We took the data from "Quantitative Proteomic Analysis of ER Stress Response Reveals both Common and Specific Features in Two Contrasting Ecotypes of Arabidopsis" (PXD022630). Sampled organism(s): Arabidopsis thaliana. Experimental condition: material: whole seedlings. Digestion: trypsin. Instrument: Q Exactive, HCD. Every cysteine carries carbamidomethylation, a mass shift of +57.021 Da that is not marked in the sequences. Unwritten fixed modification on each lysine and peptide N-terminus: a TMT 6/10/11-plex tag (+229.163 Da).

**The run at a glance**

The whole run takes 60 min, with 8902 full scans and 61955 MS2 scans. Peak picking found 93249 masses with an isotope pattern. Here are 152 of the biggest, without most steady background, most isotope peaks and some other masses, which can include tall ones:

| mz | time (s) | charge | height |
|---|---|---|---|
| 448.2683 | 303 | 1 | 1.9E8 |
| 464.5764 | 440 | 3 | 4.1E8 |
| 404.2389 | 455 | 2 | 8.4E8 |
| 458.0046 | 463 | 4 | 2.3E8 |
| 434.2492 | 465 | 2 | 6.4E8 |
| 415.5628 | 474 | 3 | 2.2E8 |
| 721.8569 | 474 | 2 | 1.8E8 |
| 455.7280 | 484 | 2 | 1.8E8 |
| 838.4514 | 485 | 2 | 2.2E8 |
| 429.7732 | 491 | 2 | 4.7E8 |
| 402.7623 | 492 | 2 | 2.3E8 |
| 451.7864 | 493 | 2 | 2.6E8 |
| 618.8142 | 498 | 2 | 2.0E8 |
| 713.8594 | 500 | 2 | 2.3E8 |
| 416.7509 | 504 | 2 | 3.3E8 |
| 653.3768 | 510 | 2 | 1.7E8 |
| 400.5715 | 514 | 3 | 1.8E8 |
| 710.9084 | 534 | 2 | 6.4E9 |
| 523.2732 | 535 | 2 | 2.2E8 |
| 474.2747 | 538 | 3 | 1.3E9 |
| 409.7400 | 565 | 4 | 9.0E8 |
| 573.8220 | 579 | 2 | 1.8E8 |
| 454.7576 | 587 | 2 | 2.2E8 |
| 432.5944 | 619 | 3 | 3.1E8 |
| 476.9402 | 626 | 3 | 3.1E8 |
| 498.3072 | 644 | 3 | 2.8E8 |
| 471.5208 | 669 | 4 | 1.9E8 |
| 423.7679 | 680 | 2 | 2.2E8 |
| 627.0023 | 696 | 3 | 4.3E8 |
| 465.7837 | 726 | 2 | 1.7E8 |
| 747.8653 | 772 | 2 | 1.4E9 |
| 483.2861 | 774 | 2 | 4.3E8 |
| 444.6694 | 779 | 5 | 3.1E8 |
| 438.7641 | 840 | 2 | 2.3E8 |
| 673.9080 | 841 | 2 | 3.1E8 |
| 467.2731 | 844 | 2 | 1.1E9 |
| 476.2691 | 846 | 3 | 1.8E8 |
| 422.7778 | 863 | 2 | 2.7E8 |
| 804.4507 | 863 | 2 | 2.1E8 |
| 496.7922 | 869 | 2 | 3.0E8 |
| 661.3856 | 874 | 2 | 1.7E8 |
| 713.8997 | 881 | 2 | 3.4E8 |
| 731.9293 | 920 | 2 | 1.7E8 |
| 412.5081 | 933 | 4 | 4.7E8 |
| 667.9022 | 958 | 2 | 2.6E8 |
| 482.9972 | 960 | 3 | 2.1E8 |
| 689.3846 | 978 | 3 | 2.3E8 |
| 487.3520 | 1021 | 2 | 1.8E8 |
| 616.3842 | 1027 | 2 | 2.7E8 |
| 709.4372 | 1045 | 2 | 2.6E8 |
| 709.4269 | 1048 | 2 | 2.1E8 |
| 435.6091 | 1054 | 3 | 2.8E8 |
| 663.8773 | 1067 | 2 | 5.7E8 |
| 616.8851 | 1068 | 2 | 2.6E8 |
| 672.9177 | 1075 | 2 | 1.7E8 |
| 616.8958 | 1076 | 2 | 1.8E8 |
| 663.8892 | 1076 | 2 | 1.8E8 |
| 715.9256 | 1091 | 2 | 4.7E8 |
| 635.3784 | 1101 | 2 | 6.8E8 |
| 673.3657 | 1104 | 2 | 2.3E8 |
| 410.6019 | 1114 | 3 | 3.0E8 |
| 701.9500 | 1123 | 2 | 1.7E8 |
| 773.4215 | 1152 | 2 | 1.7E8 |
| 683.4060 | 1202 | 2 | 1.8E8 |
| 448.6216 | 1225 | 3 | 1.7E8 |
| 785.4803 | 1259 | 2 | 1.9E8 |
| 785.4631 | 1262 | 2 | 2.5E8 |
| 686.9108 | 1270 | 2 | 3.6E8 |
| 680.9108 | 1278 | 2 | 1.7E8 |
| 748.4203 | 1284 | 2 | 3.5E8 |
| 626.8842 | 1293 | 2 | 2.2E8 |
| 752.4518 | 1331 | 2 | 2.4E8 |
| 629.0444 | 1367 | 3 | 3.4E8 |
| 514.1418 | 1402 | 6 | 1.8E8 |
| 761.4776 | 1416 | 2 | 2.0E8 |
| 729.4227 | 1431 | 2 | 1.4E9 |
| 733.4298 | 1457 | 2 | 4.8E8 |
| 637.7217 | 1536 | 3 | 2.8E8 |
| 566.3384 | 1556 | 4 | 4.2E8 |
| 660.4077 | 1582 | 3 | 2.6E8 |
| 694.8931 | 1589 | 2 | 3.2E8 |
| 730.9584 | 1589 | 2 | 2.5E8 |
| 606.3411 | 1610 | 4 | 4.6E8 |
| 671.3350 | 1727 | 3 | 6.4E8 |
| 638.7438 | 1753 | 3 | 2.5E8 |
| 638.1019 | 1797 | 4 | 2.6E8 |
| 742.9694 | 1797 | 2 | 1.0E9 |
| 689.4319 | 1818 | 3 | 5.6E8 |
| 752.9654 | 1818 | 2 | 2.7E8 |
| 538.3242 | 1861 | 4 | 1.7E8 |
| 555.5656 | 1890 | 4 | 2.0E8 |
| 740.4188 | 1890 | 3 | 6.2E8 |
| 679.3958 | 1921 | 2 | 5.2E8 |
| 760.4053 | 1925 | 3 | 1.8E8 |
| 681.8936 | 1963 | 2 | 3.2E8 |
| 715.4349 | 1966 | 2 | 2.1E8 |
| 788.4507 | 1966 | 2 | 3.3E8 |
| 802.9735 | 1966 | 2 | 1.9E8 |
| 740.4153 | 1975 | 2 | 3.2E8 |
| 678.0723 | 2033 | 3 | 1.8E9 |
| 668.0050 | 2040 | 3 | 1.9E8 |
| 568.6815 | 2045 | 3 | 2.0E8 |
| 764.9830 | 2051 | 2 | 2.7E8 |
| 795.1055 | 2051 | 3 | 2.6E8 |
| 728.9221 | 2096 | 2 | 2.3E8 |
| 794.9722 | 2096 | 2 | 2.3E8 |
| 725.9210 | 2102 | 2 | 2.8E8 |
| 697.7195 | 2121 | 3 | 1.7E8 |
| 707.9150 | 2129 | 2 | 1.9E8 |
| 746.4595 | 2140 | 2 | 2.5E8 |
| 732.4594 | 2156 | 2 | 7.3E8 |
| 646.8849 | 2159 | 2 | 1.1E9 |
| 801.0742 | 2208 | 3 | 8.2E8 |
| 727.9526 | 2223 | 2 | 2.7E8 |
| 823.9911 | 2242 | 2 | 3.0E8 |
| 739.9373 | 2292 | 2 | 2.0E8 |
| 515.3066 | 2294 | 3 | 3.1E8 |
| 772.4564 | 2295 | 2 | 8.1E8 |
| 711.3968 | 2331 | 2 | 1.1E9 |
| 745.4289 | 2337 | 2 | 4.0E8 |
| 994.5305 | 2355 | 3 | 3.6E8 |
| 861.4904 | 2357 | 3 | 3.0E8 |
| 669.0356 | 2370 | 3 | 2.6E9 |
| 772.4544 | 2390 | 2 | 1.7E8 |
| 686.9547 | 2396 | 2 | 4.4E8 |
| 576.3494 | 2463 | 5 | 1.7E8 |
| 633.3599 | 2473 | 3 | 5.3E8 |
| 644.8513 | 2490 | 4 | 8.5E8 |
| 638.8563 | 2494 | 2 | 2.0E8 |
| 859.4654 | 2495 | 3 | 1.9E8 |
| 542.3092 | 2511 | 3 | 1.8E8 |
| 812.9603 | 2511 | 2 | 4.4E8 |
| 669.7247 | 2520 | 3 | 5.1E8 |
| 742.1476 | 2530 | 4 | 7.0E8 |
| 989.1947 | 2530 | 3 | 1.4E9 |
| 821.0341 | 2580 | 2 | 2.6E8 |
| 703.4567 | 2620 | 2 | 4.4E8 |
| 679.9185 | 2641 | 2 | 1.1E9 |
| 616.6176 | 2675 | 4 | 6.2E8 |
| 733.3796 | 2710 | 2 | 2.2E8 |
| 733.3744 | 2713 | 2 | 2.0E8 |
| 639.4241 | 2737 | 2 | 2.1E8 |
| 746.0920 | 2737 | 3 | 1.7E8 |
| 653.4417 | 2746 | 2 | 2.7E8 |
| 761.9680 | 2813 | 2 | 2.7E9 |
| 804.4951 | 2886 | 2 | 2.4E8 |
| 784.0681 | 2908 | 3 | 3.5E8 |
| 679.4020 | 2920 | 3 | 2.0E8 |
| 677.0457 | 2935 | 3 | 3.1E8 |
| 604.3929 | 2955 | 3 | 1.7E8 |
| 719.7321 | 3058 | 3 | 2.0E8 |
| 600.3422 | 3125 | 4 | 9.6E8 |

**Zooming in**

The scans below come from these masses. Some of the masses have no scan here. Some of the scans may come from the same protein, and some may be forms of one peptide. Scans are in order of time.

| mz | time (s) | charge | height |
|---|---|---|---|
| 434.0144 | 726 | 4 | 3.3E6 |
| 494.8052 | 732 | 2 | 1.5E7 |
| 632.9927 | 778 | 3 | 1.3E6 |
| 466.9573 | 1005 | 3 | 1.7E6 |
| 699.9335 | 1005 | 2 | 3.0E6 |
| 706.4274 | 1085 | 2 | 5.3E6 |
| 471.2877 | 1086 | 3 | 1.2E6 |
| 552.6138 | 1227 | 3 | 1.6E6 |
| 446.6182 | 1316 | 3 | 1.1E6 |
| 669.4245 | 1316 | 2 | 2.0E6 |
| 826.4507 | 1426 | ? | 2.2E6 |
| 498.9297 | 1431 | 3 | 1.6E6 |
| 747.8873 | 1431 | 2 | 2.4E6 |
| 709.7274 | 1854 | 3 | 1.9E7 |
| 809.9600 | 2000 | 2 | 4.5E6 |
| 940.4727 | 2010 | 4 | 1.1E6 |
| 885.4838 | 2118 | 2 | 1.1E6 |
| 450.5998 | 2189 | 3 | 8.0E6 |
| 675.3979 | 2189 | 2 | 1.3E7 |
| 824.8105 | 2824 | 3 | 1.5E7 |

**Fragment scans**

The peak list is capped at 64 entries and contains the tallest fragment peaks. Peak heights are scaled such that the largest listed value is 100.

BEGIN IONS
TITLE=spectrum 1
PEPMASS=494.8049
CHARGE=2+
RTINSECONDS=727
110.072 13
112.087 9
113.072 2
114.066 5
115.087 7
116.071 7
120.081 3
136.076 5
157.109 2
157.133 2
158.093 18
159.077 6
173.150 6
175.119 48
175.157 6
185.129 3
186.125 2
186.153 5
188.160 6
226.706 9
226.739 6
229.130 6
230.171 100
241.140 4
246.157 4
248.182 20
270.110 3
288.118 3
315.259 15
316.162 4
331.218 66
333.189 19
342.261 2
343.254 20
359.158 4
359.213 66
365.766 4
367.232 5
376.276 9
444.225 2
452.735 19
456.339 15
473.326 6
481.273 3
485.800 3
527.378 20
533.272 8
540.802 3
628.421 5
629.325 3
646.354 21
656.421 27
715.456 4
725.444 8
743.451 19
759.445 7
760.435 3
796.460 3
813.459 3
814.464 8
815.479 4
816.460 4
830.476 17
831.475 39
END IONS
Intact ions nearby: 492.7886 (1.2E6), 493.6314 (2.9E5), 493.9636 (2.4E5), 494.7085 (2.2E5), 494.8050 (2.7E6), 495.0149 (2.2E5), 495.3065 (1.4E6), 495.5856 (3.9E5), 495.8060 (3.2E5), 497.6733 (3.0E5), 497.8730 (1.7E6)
Proposed peptides:
- ILAESAR, probability 0.60
- LLAESAR, probability 0.30
Protein: Cinnamoyl-CoA reductase 1 (CCR1, Q9S9N9) (or a close relative)
What each peak is for the leading candidate: imm(R-NH3) at 112.087, y1-H2O at 157.109, y1-NH3 at 158.093, y1 at 175.119, y2-NH3 at 229.130, cleaved tag at 230.171, y2 at 246.157, int(AES-H2O) at 270.110, int(AES) at 288.118, a1 at 315.259, y3-NH3 at 316.162, y3 at 333.189, b1 at 343.254, int(AESA) at 359.158, y4-H2O at 444.225, b2 at 456.339, precursor-H2O++ at 485.800, b3 at 527.378, y5 at 533.272, a4 at 628.421, y6-NH3 at 629.325, y6 at 646.354, b4 at 656.421, a5 at 715.456, b5-H2O at 725.444, b5 at 743.451

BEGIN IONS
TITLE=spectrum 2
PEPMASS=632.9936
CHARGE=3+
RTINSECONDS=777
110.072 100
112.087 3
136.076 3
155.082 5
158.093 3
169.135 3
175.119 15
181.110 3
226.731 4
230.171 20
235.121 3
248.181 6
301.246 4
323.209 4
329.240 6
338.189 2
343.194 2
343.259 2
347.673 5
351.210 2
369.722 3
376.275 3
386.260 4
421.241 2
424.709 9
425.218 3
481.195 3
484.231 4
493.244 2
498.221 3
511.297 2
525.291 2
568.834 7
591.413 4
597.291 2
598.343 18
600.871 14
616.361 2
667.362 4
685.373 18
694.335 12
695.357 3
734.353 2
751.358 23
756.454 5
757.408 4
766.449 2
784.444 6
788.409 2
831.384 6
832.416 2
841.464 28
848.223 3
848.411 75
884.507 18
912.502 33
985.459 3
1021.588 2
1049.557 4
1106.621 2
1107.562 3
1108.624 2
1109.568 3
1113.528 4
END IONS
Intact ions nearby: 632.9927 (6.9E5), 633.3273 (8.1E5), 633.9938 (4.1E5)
Proposed peptides:
- VGPDSVGAHPGPVCYR, probability 0.90
Protein: 5-oxoprolinase 1 (OXP1, Q9FIZ7)
What each peak is: imm(H) at 110.072, imm(R-NH3) at 112.087, imm(Y) at 136.076, int(GP) at 155.082, y1-NH3 at 158.093, y1 at 175.119, cleaved tag at 230.171, int(HP) at 235.121, a1 at 301.246, b1 at 329.240, y5++ at 347.673, int(PGPV) at 351.210, b2 at 386.260, y7++ at 424.709, y7++ M+1 at 425.218, y8++ at 493.244, y3 at 498.221, b4 at 598.343, b5-H2O at 667.362, b5 at 685.373, y5 at 694.335, y6 at 751.358, a6 at 756.454, b6 at 784.444, y7-NH3 at 831.384, b7 at 841.464, y7 at 848.411, a8 at 884.507, b8 at 912.502, y8 at 985.459, b9 at 1049.557, y10 at 1113.528

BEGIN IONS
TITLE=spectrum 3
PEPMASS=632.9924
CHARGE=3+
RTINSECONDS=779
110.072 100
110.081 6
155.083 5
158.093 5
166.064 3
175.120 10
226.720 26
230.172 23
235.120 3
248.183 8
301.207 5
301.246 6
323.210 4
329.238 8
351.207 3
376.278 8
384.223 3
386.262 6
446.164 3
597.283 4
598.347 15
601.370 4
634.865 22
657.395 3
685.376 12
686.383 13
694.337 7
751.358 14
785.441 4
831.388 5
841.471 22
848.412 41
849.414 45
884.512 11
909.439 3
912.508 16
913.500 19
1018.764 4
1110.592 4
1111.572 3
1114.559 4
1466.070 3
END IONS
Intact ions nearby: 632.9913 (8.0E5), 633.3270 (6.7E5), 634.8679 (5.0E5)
The same precursor as scan 2 and at about the same time. The peaks in common include scan 2's b4, b5, b7, b8, y1, y5, y6 and y7.
Proposed peptides:
- VGPDSVGAHPGPVCYR, probability 0.90
Protein: 5-oxoprolinase 1 (OXP1, Q9FIZ7)
What each peak is: imm(H) at 110.072, int(GP) at 155.083, y1-NH3 at 158.093, y1 at 175.120, cleaved tag at 230.172, int(HP) at 235.120, a1 at 301.246, b1 at 329.238, int(PGPV) at 351.207, b2 at 386.262, y4 at 597.283, b4 at 598.347, b5 at 685.376, y5 at 694.337, y6 at 751.358, y7-NH3 at 831.388, b7 at 841.471, y7 at 848.412, a8 at 884.512, b8 at 912.508, b8 M+1 at 913.500

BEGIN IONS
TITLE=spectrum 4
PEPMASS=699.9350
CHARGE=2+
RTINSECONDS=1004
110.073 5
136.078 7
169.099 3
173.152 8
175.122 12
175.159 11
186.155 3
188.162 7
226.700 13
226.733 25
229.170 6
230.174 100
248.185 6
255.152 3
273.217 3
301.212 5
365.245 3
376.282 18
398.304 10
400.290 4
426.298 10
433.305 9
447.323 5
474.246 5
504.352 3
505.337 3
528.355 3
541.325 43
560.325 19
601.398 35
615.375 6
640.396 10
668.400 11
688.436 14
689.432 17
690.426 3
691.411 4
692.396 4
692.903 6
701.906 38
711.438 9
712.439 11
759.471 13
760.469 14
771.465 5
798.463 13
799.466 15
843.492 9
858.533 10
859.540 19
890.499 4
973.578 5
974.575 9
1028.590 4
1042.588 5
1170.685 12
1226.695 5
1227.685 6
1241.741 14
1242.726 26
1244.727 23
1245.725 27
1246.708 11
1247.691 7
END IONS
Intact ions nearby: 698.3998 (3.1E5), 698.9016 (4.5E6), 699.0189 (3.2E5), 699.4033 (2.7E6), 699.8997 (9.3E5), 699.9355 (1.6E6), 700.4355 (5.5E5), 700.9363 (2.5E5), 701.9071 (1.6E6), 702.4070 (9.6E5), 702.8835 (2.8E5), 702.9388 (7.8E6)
Proposed peptides:
- PVDVASPAGK, probability 0.99
Protein: Cinnamoyl-CoA reductase 1 (CCR1, Q9S9N9)
What each peak is: cleaved tag at 230.174, y1 at 376.282, a2 at 398.304, b2 at 426.298, y2 at 433.305, y3 at 504.352, b3 at 541.325, y4 at 601.398, b4 at 640.396, y5 at 688.436, precursor-NH3++ at 691.411, b5 at 711.438, y6 at 759.471, b6 at 798.463, y7 at 858.533, y8 at 973.578

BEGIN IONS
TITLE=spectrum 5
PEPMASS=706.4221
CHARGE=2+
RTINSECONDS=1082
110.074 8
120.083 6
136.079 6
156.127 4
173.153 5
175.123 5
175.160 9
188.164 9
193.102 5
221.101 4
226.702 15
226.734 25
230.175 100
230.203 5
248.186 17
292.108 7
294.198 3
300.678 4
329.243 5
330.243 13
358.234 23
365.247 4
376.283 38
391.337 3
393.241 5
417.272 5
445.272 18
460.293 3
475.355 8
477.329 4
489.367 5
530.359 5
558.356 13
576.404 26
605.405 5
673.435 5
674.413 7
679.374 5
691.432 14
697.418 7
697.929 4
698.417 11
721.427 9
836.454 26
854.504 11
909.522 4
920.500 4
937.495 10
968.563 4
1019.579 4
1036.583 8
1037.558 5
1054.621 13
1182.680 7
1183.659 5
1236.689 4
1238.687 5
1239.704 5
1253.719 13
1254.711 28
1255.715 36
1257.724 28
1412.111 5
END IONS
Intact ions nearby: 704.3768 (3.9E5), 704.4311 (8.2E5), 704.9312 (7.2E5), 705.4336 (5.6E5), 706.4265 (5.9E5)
Proposed peptides:
- QSLYDTVK, probability 0.98
Protein: Cinnamoyl-CoA reductase 1 (CCR1, Q9S9N9)
What each peak is: imm(Y) at 136.079, cleaved tag at 230.175, a1 at 330.243, b1 at 358.234, y1 at 376.283, a2 at 417.272, b2 at 445.272, y2 at 475.355, a3 at 530.359, b3 at 558.356, y3 at 576.404, y4-NH3 at 674.413, y4 at 691.432, precursor-H2O++ at 697.418, precursor-H2O++ M+1 at 697.929, b4 at 721.427, b5 at 836.454, y5 at 854.504, b6 at 937.495, b7 at 1036.583, y7 at 1054.621

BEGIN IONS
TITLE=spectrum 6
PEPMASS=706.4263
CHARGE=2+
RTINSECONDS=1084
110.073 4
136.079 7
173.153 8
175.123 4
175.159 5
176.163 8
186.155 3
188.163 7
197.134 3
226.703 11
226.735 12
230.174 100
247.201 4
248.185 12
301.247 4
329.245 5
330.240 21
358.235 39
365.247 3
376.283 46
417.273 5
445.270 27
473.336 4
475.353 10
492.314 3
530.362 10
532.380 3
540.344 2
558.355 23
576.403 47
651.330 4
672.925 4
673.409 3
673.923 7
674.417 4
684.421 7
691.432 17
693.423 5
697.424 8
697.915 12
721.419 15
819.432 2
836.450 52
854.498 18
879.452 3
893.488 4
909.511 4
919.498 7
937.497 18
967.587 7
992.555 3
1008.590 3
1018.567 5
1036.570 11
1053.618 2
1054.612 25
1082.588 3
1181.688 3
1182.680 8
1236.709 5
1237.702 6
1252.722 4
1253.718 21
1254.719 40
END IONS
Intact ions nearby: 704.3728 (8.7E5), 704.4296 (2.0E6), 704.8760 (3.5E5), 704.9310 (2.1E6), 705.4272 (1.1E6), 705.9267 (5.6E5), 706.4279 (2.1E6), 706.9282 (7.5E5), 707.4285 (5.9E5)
Same precursor as scan 5 and at about the same time. Recurring here: scan 5's b6, b7, y1, y2, y3, y4, y5 and y7.
Proposed peptides:
- QSLYDTVK, probability 0.98
Protein: Cinnamoyl-CoA reductase 1 (CCR1, Q9S9N9)
What each peak is: imm(Y) at 136.079, cleaved tag at 230.174, a1 at 330.240, b1 at 358.235, y1 at 376.283, a2 at 417.273, b2 at 445.270, y2 at 475.353, a3 at 530.362, b3-H2O at 540.344, b3 at 558.355, y3 at 576.403, y4 at 691.432, a4 at 693.423, precursor-H2O++ at 697.424, precursor-NH3++ at 697.915, b4 at 721.419, b5 at 836.450, y5 at 854.498, a6 at 909.511, b6 at 937.497, y6 at 967.587, b7-H2O at 1018.567, b7 at 1036.570, y7 at 1054.612

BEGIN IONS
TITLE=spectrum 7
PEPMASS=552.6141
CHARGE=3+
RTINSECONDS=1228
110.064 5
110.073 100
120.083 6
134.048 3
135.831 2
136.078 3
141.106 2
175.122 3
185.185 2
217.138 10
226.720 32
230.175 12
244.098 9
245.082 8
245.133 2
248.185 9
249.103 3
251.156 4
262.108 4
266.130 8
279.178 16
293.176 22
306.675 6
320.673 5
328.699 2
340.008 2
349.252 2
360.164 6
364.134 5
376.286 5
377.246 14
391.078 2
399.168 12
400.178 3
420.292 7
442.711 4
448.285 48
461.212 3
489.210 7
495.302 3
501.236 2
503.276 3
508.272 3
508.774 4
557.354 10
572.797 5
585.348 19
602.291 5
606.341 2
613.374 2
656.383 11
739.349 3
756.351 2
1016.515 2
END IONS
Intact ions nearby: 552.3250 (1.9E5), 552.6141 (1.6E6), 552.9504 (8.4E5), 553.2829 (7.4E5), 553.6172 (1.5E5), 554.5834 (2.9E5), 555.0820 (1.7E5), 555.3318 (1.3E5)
Proposed peptides:
- FAHAPFDEIHQD, probability 0.99
Protein: Derlin-2.1 (DER2.1, Q8VZ96)
What each peak is: imm(H) at 110.073, imm(F) at 120.083, y1 at 134.048, int(PF-CO) at 217.138, cleaved tag at 230.175, y2-H2O at 244.098, y2-NH3 at 245.082, int(PF) at 245.133, int(IH) at 251.156, y2 at 262.108, int(HQ) at 266.130, b3++ at 293.176, b4++ at 328.699, a1 at 349.252, int(PFD) at 360.164, b1 at 377.246, y3 at 399.168, y3 M+1 at 400.178, a2 at 420.292, b2 at 448.285, int(PFDE) at 489.210, b7++ at 508.272, b7++ M+1 at 508.774, a3 at 557.354, b8++ at 572.797, b3 at 585.348, int(PFDEI) at 602.291, b4 at 656.383, int(PFDEIH) at 739.349

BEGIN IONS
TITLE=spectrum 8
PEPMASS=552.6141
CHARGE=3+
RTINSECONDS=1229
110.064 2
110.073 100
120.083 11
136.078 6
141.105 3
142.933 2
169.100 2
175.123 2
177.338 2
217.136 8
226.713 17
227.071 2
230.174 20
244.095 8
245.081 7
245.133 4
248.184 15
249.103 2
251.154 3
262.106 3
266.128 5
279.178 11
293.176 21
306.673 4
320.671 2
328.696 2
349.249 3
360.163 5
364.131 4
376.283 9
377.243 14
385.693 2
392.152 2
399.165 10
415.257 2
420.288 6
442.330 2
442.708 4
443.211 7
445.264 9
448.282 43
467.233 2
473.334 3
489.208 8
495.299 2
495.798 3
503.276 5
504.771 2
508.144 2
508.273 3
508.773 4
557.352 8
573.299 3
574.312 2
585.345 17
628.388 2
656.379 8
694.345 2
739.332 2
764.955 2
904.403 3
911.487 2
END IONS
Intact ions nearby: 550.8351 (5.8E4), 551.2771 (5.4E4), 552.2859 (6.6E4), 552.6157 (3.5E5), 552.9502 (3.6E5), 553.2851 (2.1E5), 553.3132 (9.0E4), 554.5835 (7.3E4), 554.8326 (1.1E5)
Same precursor as scan 7 and at about the same time. The peaks in common include that scan's b2, b3, b3++, b4, b4++, b7++, y2 and y3.
Proposed peptides:
- FAHAPFDEIHQD, probability 0.99
Protein: Derlin-2.1 (DER2.1, Q8VZ96)
What each peak is: imm(H) at 110.073, imm(F) at 120.083, int(AP-CO) at 141.105, int(AP) at 169.100, int(PF-CO) at 217.136, cleaved tag at 230.174, y2-H2O at 244.095, y2-NH3 at 245.081, int(PF) at 245.133, int(IH) at 251.154, y2 at 262.106, int(HQ) at 266.128, b3++ at 293.176, b4++ at 328.696, a1 at 349.249, int(PFD) at 360.163, b1 at 377.243, int(FDE) at 392.152, y3 at 399.165, a2 at 420.288, b2 at 448.282, int(PFDE) at 489.208, b7++ at 508.273, a3 at 557.352, b3 at 585.345, a4 at 628.388, b4 at 656.379

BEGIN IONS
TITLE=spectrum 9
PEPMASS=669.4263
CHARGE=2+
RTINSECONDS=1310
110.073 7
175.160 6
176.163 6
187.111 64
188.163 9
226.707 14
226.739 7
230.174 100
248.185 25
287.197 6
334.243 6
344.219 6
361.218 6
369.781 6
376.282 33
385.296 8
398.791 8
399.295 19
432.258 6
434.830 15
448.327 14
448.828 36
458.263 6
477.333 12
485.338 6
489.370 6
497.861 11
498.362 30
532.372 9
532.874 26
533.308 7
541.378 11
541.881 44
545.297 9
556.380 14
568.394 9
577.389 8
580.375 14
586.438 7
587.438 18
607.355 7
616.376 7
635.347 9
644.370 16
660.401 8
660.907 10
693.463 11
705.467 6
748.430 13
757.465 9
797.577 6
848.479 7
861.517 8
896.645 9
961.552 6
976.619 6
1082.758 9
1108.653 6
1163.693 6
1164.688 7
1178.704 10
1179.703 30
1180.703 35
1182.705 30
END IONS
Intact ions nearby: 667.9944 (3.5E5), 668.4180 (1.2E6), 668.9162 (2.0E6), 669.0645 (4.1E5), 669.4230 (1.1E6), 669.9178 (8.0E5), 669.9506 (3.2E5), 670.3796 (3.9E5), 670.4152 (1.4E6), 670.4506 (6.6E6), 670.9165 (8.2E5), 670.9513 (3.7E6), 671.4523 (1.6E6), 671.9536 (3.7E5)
Proposed peptides:
- GANYLITK, probability 0.90
Protein: 5-oxoprolinase 1 (OXP1, Q9FIZ7)
What each peak is: cleaved tag at 230.174, b1 at 287.197, y1 at 376.282, y2 at 477.333, a4 at 607.355, b4 at 635.347, precursor-NH3++ at 660.907, b5 at 748.430, b6 at 861.517

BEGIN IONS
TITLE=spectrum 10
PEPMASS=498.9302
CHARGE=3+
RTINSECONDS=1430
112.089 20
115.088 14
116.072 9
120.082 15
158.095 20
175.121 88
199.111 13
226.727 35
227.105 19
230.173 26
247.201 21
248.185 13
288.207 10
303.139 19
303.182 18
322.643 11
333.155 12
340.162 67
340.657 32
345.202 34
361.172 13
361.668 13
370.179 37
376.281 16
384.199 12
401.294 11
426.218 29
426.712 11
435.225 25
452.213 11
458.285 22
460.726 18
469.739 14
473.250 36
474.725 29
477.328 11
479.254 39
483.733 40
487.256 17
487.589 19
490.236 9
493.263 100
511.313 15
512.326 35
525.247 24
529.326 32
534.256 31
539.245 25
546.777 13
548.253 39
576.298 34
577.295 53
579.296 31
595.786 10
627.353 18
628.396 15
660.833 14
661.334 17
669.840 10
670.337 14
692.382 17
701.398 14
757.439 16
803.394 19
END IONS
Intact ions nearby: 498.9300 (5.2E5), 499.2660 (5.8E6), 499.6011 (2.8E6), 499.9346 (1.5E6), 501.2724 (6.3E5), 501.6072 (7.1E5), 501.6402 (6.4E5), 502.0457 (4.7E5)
Proposed peptides:
- MTDPEIFEQR, probability 0.99
Protein: 5-oxoprolinase 1 (OXP1, Q9FIZ7)
What each peak is: imm(R-NH3) at 112.089, imm(F) at 120.082, y1-NH3 at 158.095, y1 at 175.121, cleaved tag at 230.173, y2 at 303.182, int(PEIF) at 487.256, b3 at 577.295, y4 at 579.296, y5 at 692.382, b5 at 803.394

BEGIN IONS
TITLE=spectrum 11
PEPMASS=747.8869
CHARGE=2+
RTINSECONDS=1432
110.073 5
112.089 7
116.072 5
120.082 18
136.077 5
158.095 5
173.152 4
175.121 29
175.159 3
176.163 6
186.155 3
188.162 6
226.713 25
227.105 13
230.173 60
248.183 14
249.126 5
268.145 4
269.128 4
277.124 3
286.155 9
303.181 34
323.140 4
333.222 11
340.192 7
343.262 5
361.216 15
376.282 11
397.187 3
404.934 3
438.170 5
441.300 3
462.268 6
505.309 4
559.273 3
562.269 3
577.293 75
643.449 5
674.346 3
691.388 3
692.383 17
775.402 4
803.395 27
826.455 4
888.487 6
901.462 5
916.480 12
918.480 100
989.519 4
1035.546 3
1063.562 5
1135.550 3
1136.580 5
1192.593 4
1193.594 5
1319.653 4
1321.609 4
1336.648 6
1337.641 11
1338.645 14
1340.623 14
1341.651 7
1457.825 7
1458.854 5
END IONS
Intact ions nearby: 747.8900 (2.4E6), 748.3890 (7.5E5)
Same neutral mass as scan 10, at another charge and at about the same time. Shared peaks include scan 10's b3, b5, y1, y2 and y5.
Proposed peptides:
- MTDPEIFEQR, probability 0.99
Protein: 5-oxoprolinase 1 (OXP1, Q9FIZ7)
What each peak is: imm(R-NH3) at 112.089, imm(F) at 120.082, y1-NH3 at 158.095, y1 at 175.121, int(PE) at 227.105, cleaved tag at 230.173, int(FE-CO) at 249.126, int(FE) at 277.124, y2-NH3 at 286.155, y2 at 303.181, a1 at 333.222, int(PEI) at 340.192, b1 at 361.216, b2 at 462.268, y4-NH3 at 562.269, b3 at 577.293, b4 at 674.346, y5 at 692.383, a5 at 775.402, b5 at 803.395, a6 at 888.487, y7-NH3 at 901.462, b6 at 916.480, y7 at 918.480, a7 at 1035.546, b7 at 1063.562, b8 at 1192.593, b8 M+1 at 1193.594

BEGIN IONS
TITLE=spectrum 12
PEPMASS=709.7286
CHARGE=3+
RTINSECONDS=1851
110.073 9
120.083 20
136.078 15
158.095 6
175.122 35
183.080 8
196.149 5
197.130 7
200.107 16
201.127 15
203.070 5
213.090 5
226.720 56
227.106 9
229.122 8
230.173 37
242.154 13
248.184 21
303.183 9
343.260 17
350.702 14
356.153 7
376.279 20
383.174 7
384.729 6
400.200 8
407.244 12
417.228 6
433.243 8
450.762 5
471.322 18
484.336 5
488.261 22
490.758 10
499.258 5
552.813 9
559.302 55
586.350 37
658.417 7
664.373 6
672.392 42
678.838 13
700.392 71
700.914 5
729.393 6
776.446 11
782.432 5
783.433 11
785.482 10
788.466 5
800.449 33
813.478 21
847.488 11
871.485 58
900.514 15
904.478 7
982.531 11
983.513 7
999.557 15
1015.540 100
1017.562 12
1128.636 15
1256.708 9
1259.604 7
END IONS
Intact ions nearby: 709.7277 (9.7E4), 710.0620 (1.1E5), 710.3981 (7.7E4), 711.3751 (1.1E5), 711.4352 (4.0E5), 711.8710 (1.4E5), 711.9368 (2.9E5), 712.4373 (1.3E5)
Proposed peptides:
- IQDNLSDLQAQIAANQR, probability 0.99
Protein: 5-oxoprolinase 1 (OXP1, Q9FIZ7)
What each peak is: y1-NH3 at 158.095, y1 at 175.122, int(QA) at 200.107, int(LS) at 201.127, int(SD) at 203.070, int(DL) at 229.122, cleaved tag at 230.173, int(LQ) at 242.154, y2 at 303.183, b1 at 343.260, y3-NH3 at 400.200, y3 at 417.228, b2 at 471.322, y4 at 488.261, y5 at 559.302, b3 at 586.350, y6 at 672.392, b4 at 700.392, y7-NH3 at 783.433, a5 at 785.482, y7 at 800.449, b5 at 813.478, y8 at 871.485, b6 at 900.514, y9-NH3 at 982.531, y9 at 999.557, b7 at 1015.540, b8 at 1128.636

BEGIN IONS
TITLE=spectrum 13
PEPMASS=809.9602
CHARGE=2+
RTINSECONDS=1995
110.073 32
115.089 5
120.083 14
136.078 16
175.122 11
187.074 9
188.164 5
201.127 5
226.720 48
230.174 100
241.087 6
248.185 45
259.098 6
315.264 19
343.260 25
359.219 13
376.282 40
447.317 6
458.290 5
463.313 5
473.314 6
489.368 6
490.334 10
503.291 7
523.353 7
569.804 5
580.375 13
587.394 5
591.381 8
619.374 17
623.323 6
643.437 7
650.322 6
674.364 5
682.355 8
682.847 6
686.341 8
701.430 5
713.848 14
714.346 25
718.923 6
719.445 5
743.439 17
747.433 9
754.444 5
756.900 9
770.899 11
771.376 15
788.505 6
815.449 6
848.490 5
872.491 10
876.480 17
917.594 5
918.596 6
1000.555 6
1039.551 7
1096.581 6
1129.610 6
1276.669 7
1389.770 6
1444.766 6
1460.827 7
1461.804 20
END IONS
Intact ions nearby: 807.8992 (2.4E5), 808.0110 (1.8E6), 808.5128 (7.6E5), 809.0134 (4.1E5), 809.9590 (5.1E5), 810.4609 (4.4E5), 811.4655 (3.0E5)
Proposed peptides:
- LFEQEYGFK, probability 0.99
Protein: 5-oxoprolinase 1 (OXP1, Q9FIZ7)
What each peak is: imm(F) at 120.083, imm(Y) at 136.078, cleaved tag at 230.174, a1 at 315.264, b1 at 343.260, y1 at 376.282, b2 at 490.334, y2 at 523.353, y3 at 580.375, a3 at 591.381, b3 at 619.374, a4 at 719.445, y4 at 743.439, b4 at 747.433, a5 at 848.490, y5 at 872.491, b5 at 876.480, y6 at 1000.555, b6 at 1039.551, b7 at 1096.581, y7 at 1129.610, y8 at 1276.669

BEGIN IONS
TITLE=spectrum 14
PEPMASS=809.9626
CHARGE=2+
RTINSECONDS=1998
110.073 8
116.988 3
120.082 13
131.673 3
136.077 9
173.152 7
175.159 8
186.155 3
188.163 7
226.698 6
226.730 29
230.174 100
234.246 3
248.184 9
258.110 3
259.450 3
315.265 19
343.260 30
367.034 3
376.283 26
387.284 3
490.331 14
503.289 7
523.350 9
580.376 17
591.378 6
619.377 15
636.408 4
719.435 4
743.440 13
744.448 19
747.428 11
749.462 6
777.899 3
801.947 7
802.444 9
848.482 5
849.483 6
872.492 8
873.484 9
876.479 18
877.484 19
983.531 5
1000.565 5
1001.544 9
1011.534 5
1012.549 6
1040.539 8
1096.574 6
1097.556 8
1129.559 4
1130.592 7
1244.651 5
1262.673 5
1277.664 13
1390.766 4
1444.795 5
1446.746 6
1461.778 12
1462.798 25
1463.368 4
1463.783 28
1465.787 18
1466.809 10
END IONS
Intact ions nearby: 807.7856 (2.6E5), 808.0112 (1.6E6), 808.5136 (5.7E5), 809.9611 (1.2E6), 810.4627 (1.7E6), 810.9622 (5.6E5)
The same precursor as scan 13 and at about the same time. Shared peaks include that scan's b5, b7, y1, y2, y3, y4, y5 and y6.
Proposed peptides:
- LFEQEYGFK, probability 0.99
Protein: 5-oxoprolinase 1 (OXP1, Q9FIZ7)
What each peak is: imm(F) at 120.082, imm(Y) at 136.077, cleaved tag at 230.174, a1 at 315.265, b1 at 343.260, y1 at 376.283, b2 at 490.331, y2 at 523.350, y3 at 580.376, a3 at 591.378, b3 at 619.377, a4 at 719.435, y4 at 743.440, b4 at 747.428, a5 at 848.482, y5 at 872.492, y5 M+1 at 873.484, b5 at 876.479, b5 M+1 at 877.484, y6-NH3 at 983.531, y6 at 1000.565, b7 at 1096.574

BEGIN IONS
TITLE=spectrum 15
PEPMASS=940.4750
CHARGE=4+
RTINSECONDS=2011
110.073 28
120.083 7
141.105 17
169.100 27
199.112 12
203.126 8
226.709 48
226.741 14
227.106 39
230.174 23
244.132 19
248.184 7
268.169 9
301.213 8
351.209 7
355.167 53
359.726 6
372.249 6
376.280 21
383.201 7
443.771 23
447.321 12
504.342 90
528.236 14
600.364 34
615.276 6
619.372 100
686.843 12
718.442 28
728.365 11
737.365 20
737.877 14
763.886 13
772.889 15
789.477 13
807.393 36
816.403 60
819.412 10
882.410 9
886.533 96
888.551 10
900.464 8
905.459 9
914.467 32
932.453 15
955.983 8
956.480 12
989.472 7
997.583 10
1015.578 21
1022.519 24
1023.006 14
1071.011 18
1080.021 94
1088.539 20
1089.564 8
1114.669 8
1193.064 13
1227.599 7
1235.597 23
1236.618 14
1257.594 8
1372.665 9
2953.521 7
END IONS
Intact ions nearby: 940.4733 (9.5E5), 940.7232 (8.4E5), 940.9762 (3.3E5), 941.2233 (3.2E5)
Proposed peptides:
- AAIDGCDGVFHTASPVTDDPEQMVEPAVN(deam)GAK selected as M+1, probability 0.90
Protein: Cinnamoyl-CoA reductase 1 (CCR1, Q9S9N9)
What each peak is: imm(H) at 110.073, imm(F) at 120.083, int(PA-CO) at 141.105, int(PA) at 169.100, int(PE-CO) at 199.112, int(PE) at 227.106, cleaved tag at 230.174, int(PAV) at 268.169, b1 at 301.213, y5-NH3++ at 351.209, int(PEQ) at 355.167, y5++ at 359.726, b2 at 372.249, y1 at 376.280, int(PAVN(deam)) at 383.201, y7++ at 443.771, y2 at 447.321, y3 at 504.342, int(PVTDD) at 528.236, b4 at 600.364, y4 at 619.372, b11++ at 686.843, y5 at 718.442, b12-H2O++ at 728.365, b12++ at 737.365, b12++ M+1 at 737.877, b13-H2O++ at 763.886, b13++ at 772.889, y6 at 789.477, b14-H2O++ at 807.393, b14++ at 816.403, y7 at 886.533, b16-H2O++ at 905.459, b16++ at 914.467, b7 at 932.453, b17-H2O++ at 955.983, b17-H2O++ M+1 at 956.480, b8 at 989.472, y8-H2O at 997.583, y8 at 1015.578, b18++ at 1022.519, b18++ M+1 at 1023.006, b19-H2O++ at 1071.011, b19++ at 1080.021, b9 at 1088.539, y9 at 1114.669, b21++ at 1193.064, b10 at 1235.597, b10 M+1 at 1236.618, b11 at 1372.665

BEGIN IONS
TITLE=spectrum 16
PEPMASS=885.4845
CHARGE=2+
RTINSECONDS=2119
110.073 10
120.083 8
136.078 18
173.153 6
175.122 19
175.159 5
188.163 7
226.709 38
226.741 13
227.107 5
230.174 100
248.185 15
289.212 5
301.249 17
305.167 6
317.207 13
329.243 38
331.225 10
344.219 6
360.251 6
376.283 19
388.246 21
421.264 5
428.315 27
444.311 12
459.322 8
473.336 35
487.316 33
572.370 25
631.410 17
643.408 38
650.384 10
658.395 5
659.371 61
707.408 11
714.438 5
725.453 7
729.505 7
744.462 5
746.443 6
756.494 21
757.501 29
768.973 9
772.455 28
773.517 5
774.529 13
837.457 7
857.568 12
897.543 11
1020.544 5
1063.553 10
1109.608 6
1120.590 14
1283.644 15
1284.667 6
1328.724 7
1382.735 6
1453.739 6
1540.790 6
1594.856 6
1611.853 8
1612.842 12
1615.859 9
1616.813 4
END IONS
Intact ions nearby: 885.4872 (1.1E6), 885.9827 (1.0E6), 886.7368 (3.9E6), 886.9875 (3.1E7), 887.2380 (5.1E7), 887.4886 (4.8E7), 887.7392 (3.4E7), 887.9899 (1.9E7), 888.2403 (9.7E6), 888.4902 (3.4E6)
Proposed peptides:
- SAVYGPESLSEVFR, probability 0.99
Protein: 5-oxoprolinase 1 (OXP1, Q9FIZ7)
What each peak is: imm(F) at 120.083, imm(Y) at 136.078, y1 at 175.122, cleaved tag at 230.174, a1 at 289.212, y2-NH3 at 305.167, b1 at 317.207, a2 at 360.251, b2 at 388.246, y3 at 421.264, a3 at 459.322, b3 at 487.316, b4 at 650.384, b5 at 707.408, y7 at 837.457, b8 at 1020.544, y9 at 1063.553, y10 at 1120.590, y11 at 1283.644, y11 M+1 at 1284.667, y12 at 1382.735, y13 at 1453.739

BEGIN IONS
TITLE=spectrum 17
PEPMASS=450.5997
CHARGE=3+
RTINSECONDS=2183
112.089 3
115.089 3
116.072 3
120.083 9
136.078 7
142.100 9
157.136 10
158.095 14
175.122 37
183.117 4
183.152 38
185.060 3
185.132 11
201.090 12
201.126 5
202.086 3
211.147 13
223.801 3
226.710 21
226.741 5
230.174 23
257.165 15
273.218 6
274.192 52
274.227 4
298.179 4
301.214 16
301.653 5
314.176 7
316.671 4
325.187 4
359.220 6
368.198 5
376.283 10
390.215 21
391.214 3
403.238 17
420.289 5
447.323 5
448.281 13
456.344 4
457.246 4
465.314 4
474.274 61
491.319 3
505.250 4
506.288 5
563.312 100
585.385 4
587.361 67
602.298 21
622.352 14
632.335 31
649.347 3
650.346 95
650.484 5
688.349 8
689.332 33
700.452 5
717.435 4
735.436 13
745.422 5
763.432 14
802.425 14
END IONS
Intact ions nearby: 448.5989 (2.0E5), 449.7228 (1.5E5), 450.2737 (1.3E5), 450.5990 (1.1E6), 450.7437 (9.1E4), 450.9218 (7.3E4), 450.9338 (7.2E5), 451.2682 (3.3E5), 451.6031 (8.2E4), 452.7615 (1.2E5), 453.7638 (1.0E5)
Proposed peptides:
- AFDSILAEVR, probability 0.99
Protein: Phospho-2-dehydro-3-deoxyheptonate aldolase 1, chloroplastic (DHS1, P29976)
What each peak is: imm(R-NH3) at 112.089, imm(F) at 120.083, int(LA-CO) at 157.136, y1-NH3 at 158.095, y1 at 175.122, int(SI-H2O) at 183.117, int(LA) at 185.132, int(AE) at 201.090, int(SI) at 201.126, cleaved tag at 230.174, y2-NH3 at 257.165, a1 at 273.218, y2 at 274.192, b1 at 301.214, int(LAE) at 314.176, y3 at 403.238, a2 at 420.289, b2 at 448.281, y4-NH3 at 457.246, y4 at 474.274, b3 at 563.312, y5 at 587.361, a4 at 622.352, b4-H2O at 632.335, b4 at 650.346, y6 at 700.452, a5 at 735.436, b5-H2O at 745.422, b5 at 763.432

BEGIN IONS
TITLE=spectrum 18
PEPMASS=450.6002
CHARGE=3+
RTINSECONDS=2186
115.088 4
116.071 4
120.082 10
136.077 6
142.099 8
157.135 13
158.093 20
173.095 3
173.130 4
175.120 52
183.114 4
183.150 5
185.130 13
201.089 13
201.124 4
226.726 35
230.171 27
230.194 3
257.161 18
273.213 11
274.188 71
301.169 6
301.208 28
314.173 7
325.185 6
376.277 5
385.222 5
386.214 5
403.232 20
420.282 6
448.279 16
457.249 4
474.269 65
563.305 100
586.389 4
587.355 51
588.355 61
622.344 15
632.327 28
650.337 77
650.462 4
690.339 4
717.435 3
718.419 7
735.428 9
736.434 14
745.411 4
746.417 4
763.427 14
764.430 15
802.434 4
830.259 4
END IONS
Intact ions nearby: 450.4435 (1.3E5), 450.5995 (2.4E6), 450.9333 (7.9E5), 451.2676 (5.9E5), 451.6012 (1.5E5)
Same precursor as scan 17 and at about the same time. Shared peaks include that scan's b3, b4, b5, y1, y2, y3, y4 and y5.
Proposed peptides:
- AFDSILAEVR, probability 0.99
Protein: Phospho-2-dehydro-3-deoxyheptonate aldolase 1, chloroplastic (DHS1, P29976)
What each peak is: imm(F) at 120.082, int(LA-CO) at 157.135, y1-NH3 at 158.093, int(AE-CO) at 173.095, int(SI-CO) at 173.130, y1 at 175.120, int(SI-H2O) at 183.114, int(LA) at 185.130, int(AE) at 201.089, int(SI) at 201.124, cleaved tag at 230.171, y2-NH3 at 257.161, a1 at 273.213, y2 at 274.188, b1 at 301.208, int(LAE) at 314.173, y3-H2O at 385.222, y3 at 403.232, a2 at 420.282, b2 at 448.279, y4 at 474.269, b3 at 563.305, y5 at 587.355, a4 at 622.344, b4-H2O at 632.327, b4 at 650.337, a5 at 735.428, b5-H2O at 745.411, b5 at 763.427

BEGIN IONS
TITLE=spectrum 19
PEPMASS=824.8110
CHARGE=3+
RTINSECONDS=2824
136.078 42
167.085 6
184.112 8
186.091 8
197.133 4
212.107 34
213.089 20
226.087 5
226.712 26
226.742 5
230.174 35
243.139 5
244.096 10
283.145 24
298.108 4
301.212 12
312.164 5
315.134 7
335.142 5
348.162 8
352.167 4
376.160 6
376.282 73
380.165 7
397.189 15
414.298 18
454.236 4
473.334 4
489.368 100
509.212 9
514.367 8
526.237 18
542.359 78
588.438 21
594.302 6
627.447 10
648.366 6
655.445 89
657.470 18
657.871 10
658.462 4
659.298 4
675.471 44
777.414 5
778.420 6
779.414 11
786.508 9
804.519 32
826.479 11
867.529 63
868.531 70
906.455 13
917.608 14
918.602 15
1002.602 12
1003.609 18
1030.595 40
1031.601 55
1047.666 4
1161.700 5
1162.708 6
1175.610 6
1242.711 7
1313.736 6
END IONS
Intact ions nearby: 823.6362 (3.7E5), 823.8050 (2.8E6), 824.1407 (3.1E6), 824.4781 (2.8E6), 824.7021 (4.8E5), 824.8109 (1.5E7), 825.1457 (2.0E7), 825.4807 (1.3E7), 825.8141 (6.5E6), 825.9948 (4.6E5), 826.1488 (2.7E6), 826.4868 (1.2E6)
Proposed peptides:
- ALQLPDYPNANELESVLK, probability 0.99
Protein: Phospho-2-dehydro-3-deoxyheptonate aldolase 1, chloroplastic (DHS1, P29976)
What each peak is: imm(Y) at 136.078, int(PN-CO) at 184.112, int(NA) at 186.091, int(PN) at 212.107, int(PD) at 213.089, int(NE-H2O) at 226.087, cleaved tag at 230.174, int(EL) at 243.139, int(NE) at 244.096, int(PNA) at 283.145, b1 at 301.212, int(ANE) at 315.134, int(PDY) at 376.160, y1 at 376.282, int(PNAN) at 397.189, b2 at 414.298, int(QLPD) at 454.236, y2 at 489.368, a3 at 514.367, int(PNANE) at 526.237, b3 at 542.359, y3 at 588.438, a4 at 627.447, b4 at 655.445, y4-H2O at 657.470, y4-H2O M+1 at 658.462, y4 at 675.471, y5-H2O at 786.508, y5 at 804.519, b6 at 867.529, y6 at 917.608, y6 M+1 at 918.602, a7 at 1002.602, b7 at 1030.595

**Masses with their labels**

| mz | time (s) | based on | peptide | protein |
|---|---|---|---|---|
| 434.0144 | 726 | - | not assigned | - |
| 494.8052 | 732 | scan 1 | ILAESAR (I or L uncertain) | CCR1 (or a close relative) |
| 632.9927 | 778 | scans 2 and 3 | VGPDSVGAHPGPVCYR | OXP1 |
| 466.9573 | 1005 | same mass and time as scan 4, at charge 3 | PVDVASPAGK | CCR1 |
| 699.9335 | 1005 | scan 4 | PVDVASPAGK | CCR1 |
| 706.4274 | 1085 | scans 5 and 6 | QSLYDTVK | CCR1 |
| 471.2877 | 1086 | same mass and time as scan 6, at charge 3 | QSLYDTVK | CCR1 |
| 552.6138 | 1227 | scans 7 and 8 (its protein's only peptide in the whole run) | FAHAPFDEIHQD | DER2.1 (rests on one peptide) |
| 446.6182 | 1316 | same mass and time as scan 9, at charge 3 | GANYLITK | OXP1 |
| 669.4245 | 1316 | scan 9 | GANYLITK | OXP1 |
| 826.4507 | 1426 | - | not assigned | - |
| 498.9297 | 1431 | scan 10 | MTDPEIFEQR | OXP1 |
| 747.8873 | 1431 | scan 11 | MTDPEIFEQR | OXP1 |
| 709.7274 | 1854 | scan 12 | IQDNLSDLQAQIAANQR | OXP1 |
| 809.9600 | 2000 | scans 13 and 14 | LFEQEYGFK | OXP1 |
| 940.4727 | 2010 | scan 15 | AAIDGCDGVFHTASPVTDDPEQMVEPAVN(deam)GAK selected as M+1 | CCR1 |
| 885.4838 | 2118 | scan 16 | SAVYGPESLSEVFR | OXP1 |
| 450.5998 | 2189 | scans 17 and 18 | AFDSILAEVR | DHS1 |
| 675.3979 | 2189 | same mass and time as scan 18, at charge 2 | AFDSILAEVR | DHS1 |
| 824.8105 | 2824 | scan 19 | ALQLPDYPNANELESVLK | DHS1 |

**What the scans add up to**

- Scans 1, 4, 5, 6 and 15: 4 peptides of Cinnamoyl-CoA reductase 1 (CCR1, Q9S9N9). These scans cover residues 2-11, 77-108, 249-255 and 307-314 of its 344 residues. 1 of the peptides could also come from a close relative.
- Scans 2, 3, 9, 10, 11, 12, 13, 14 and 16: 6 peptides of 5-oxoprolinase 1 (OXP1, Q9FIZ7). These scans cover residues 373-388, 540-553, 615-623, 919-935, 1154-1163 and 1224-1231 of its 1266 residues.
- Scans 17, 18 and 19: 2 peptides of Phospho-2-dehydro-3-deoxyheptonate aldolase 1, chloroplastic (DHS1, P29976). These scans cover residues 85-102 and 437-446 of its 525 residues.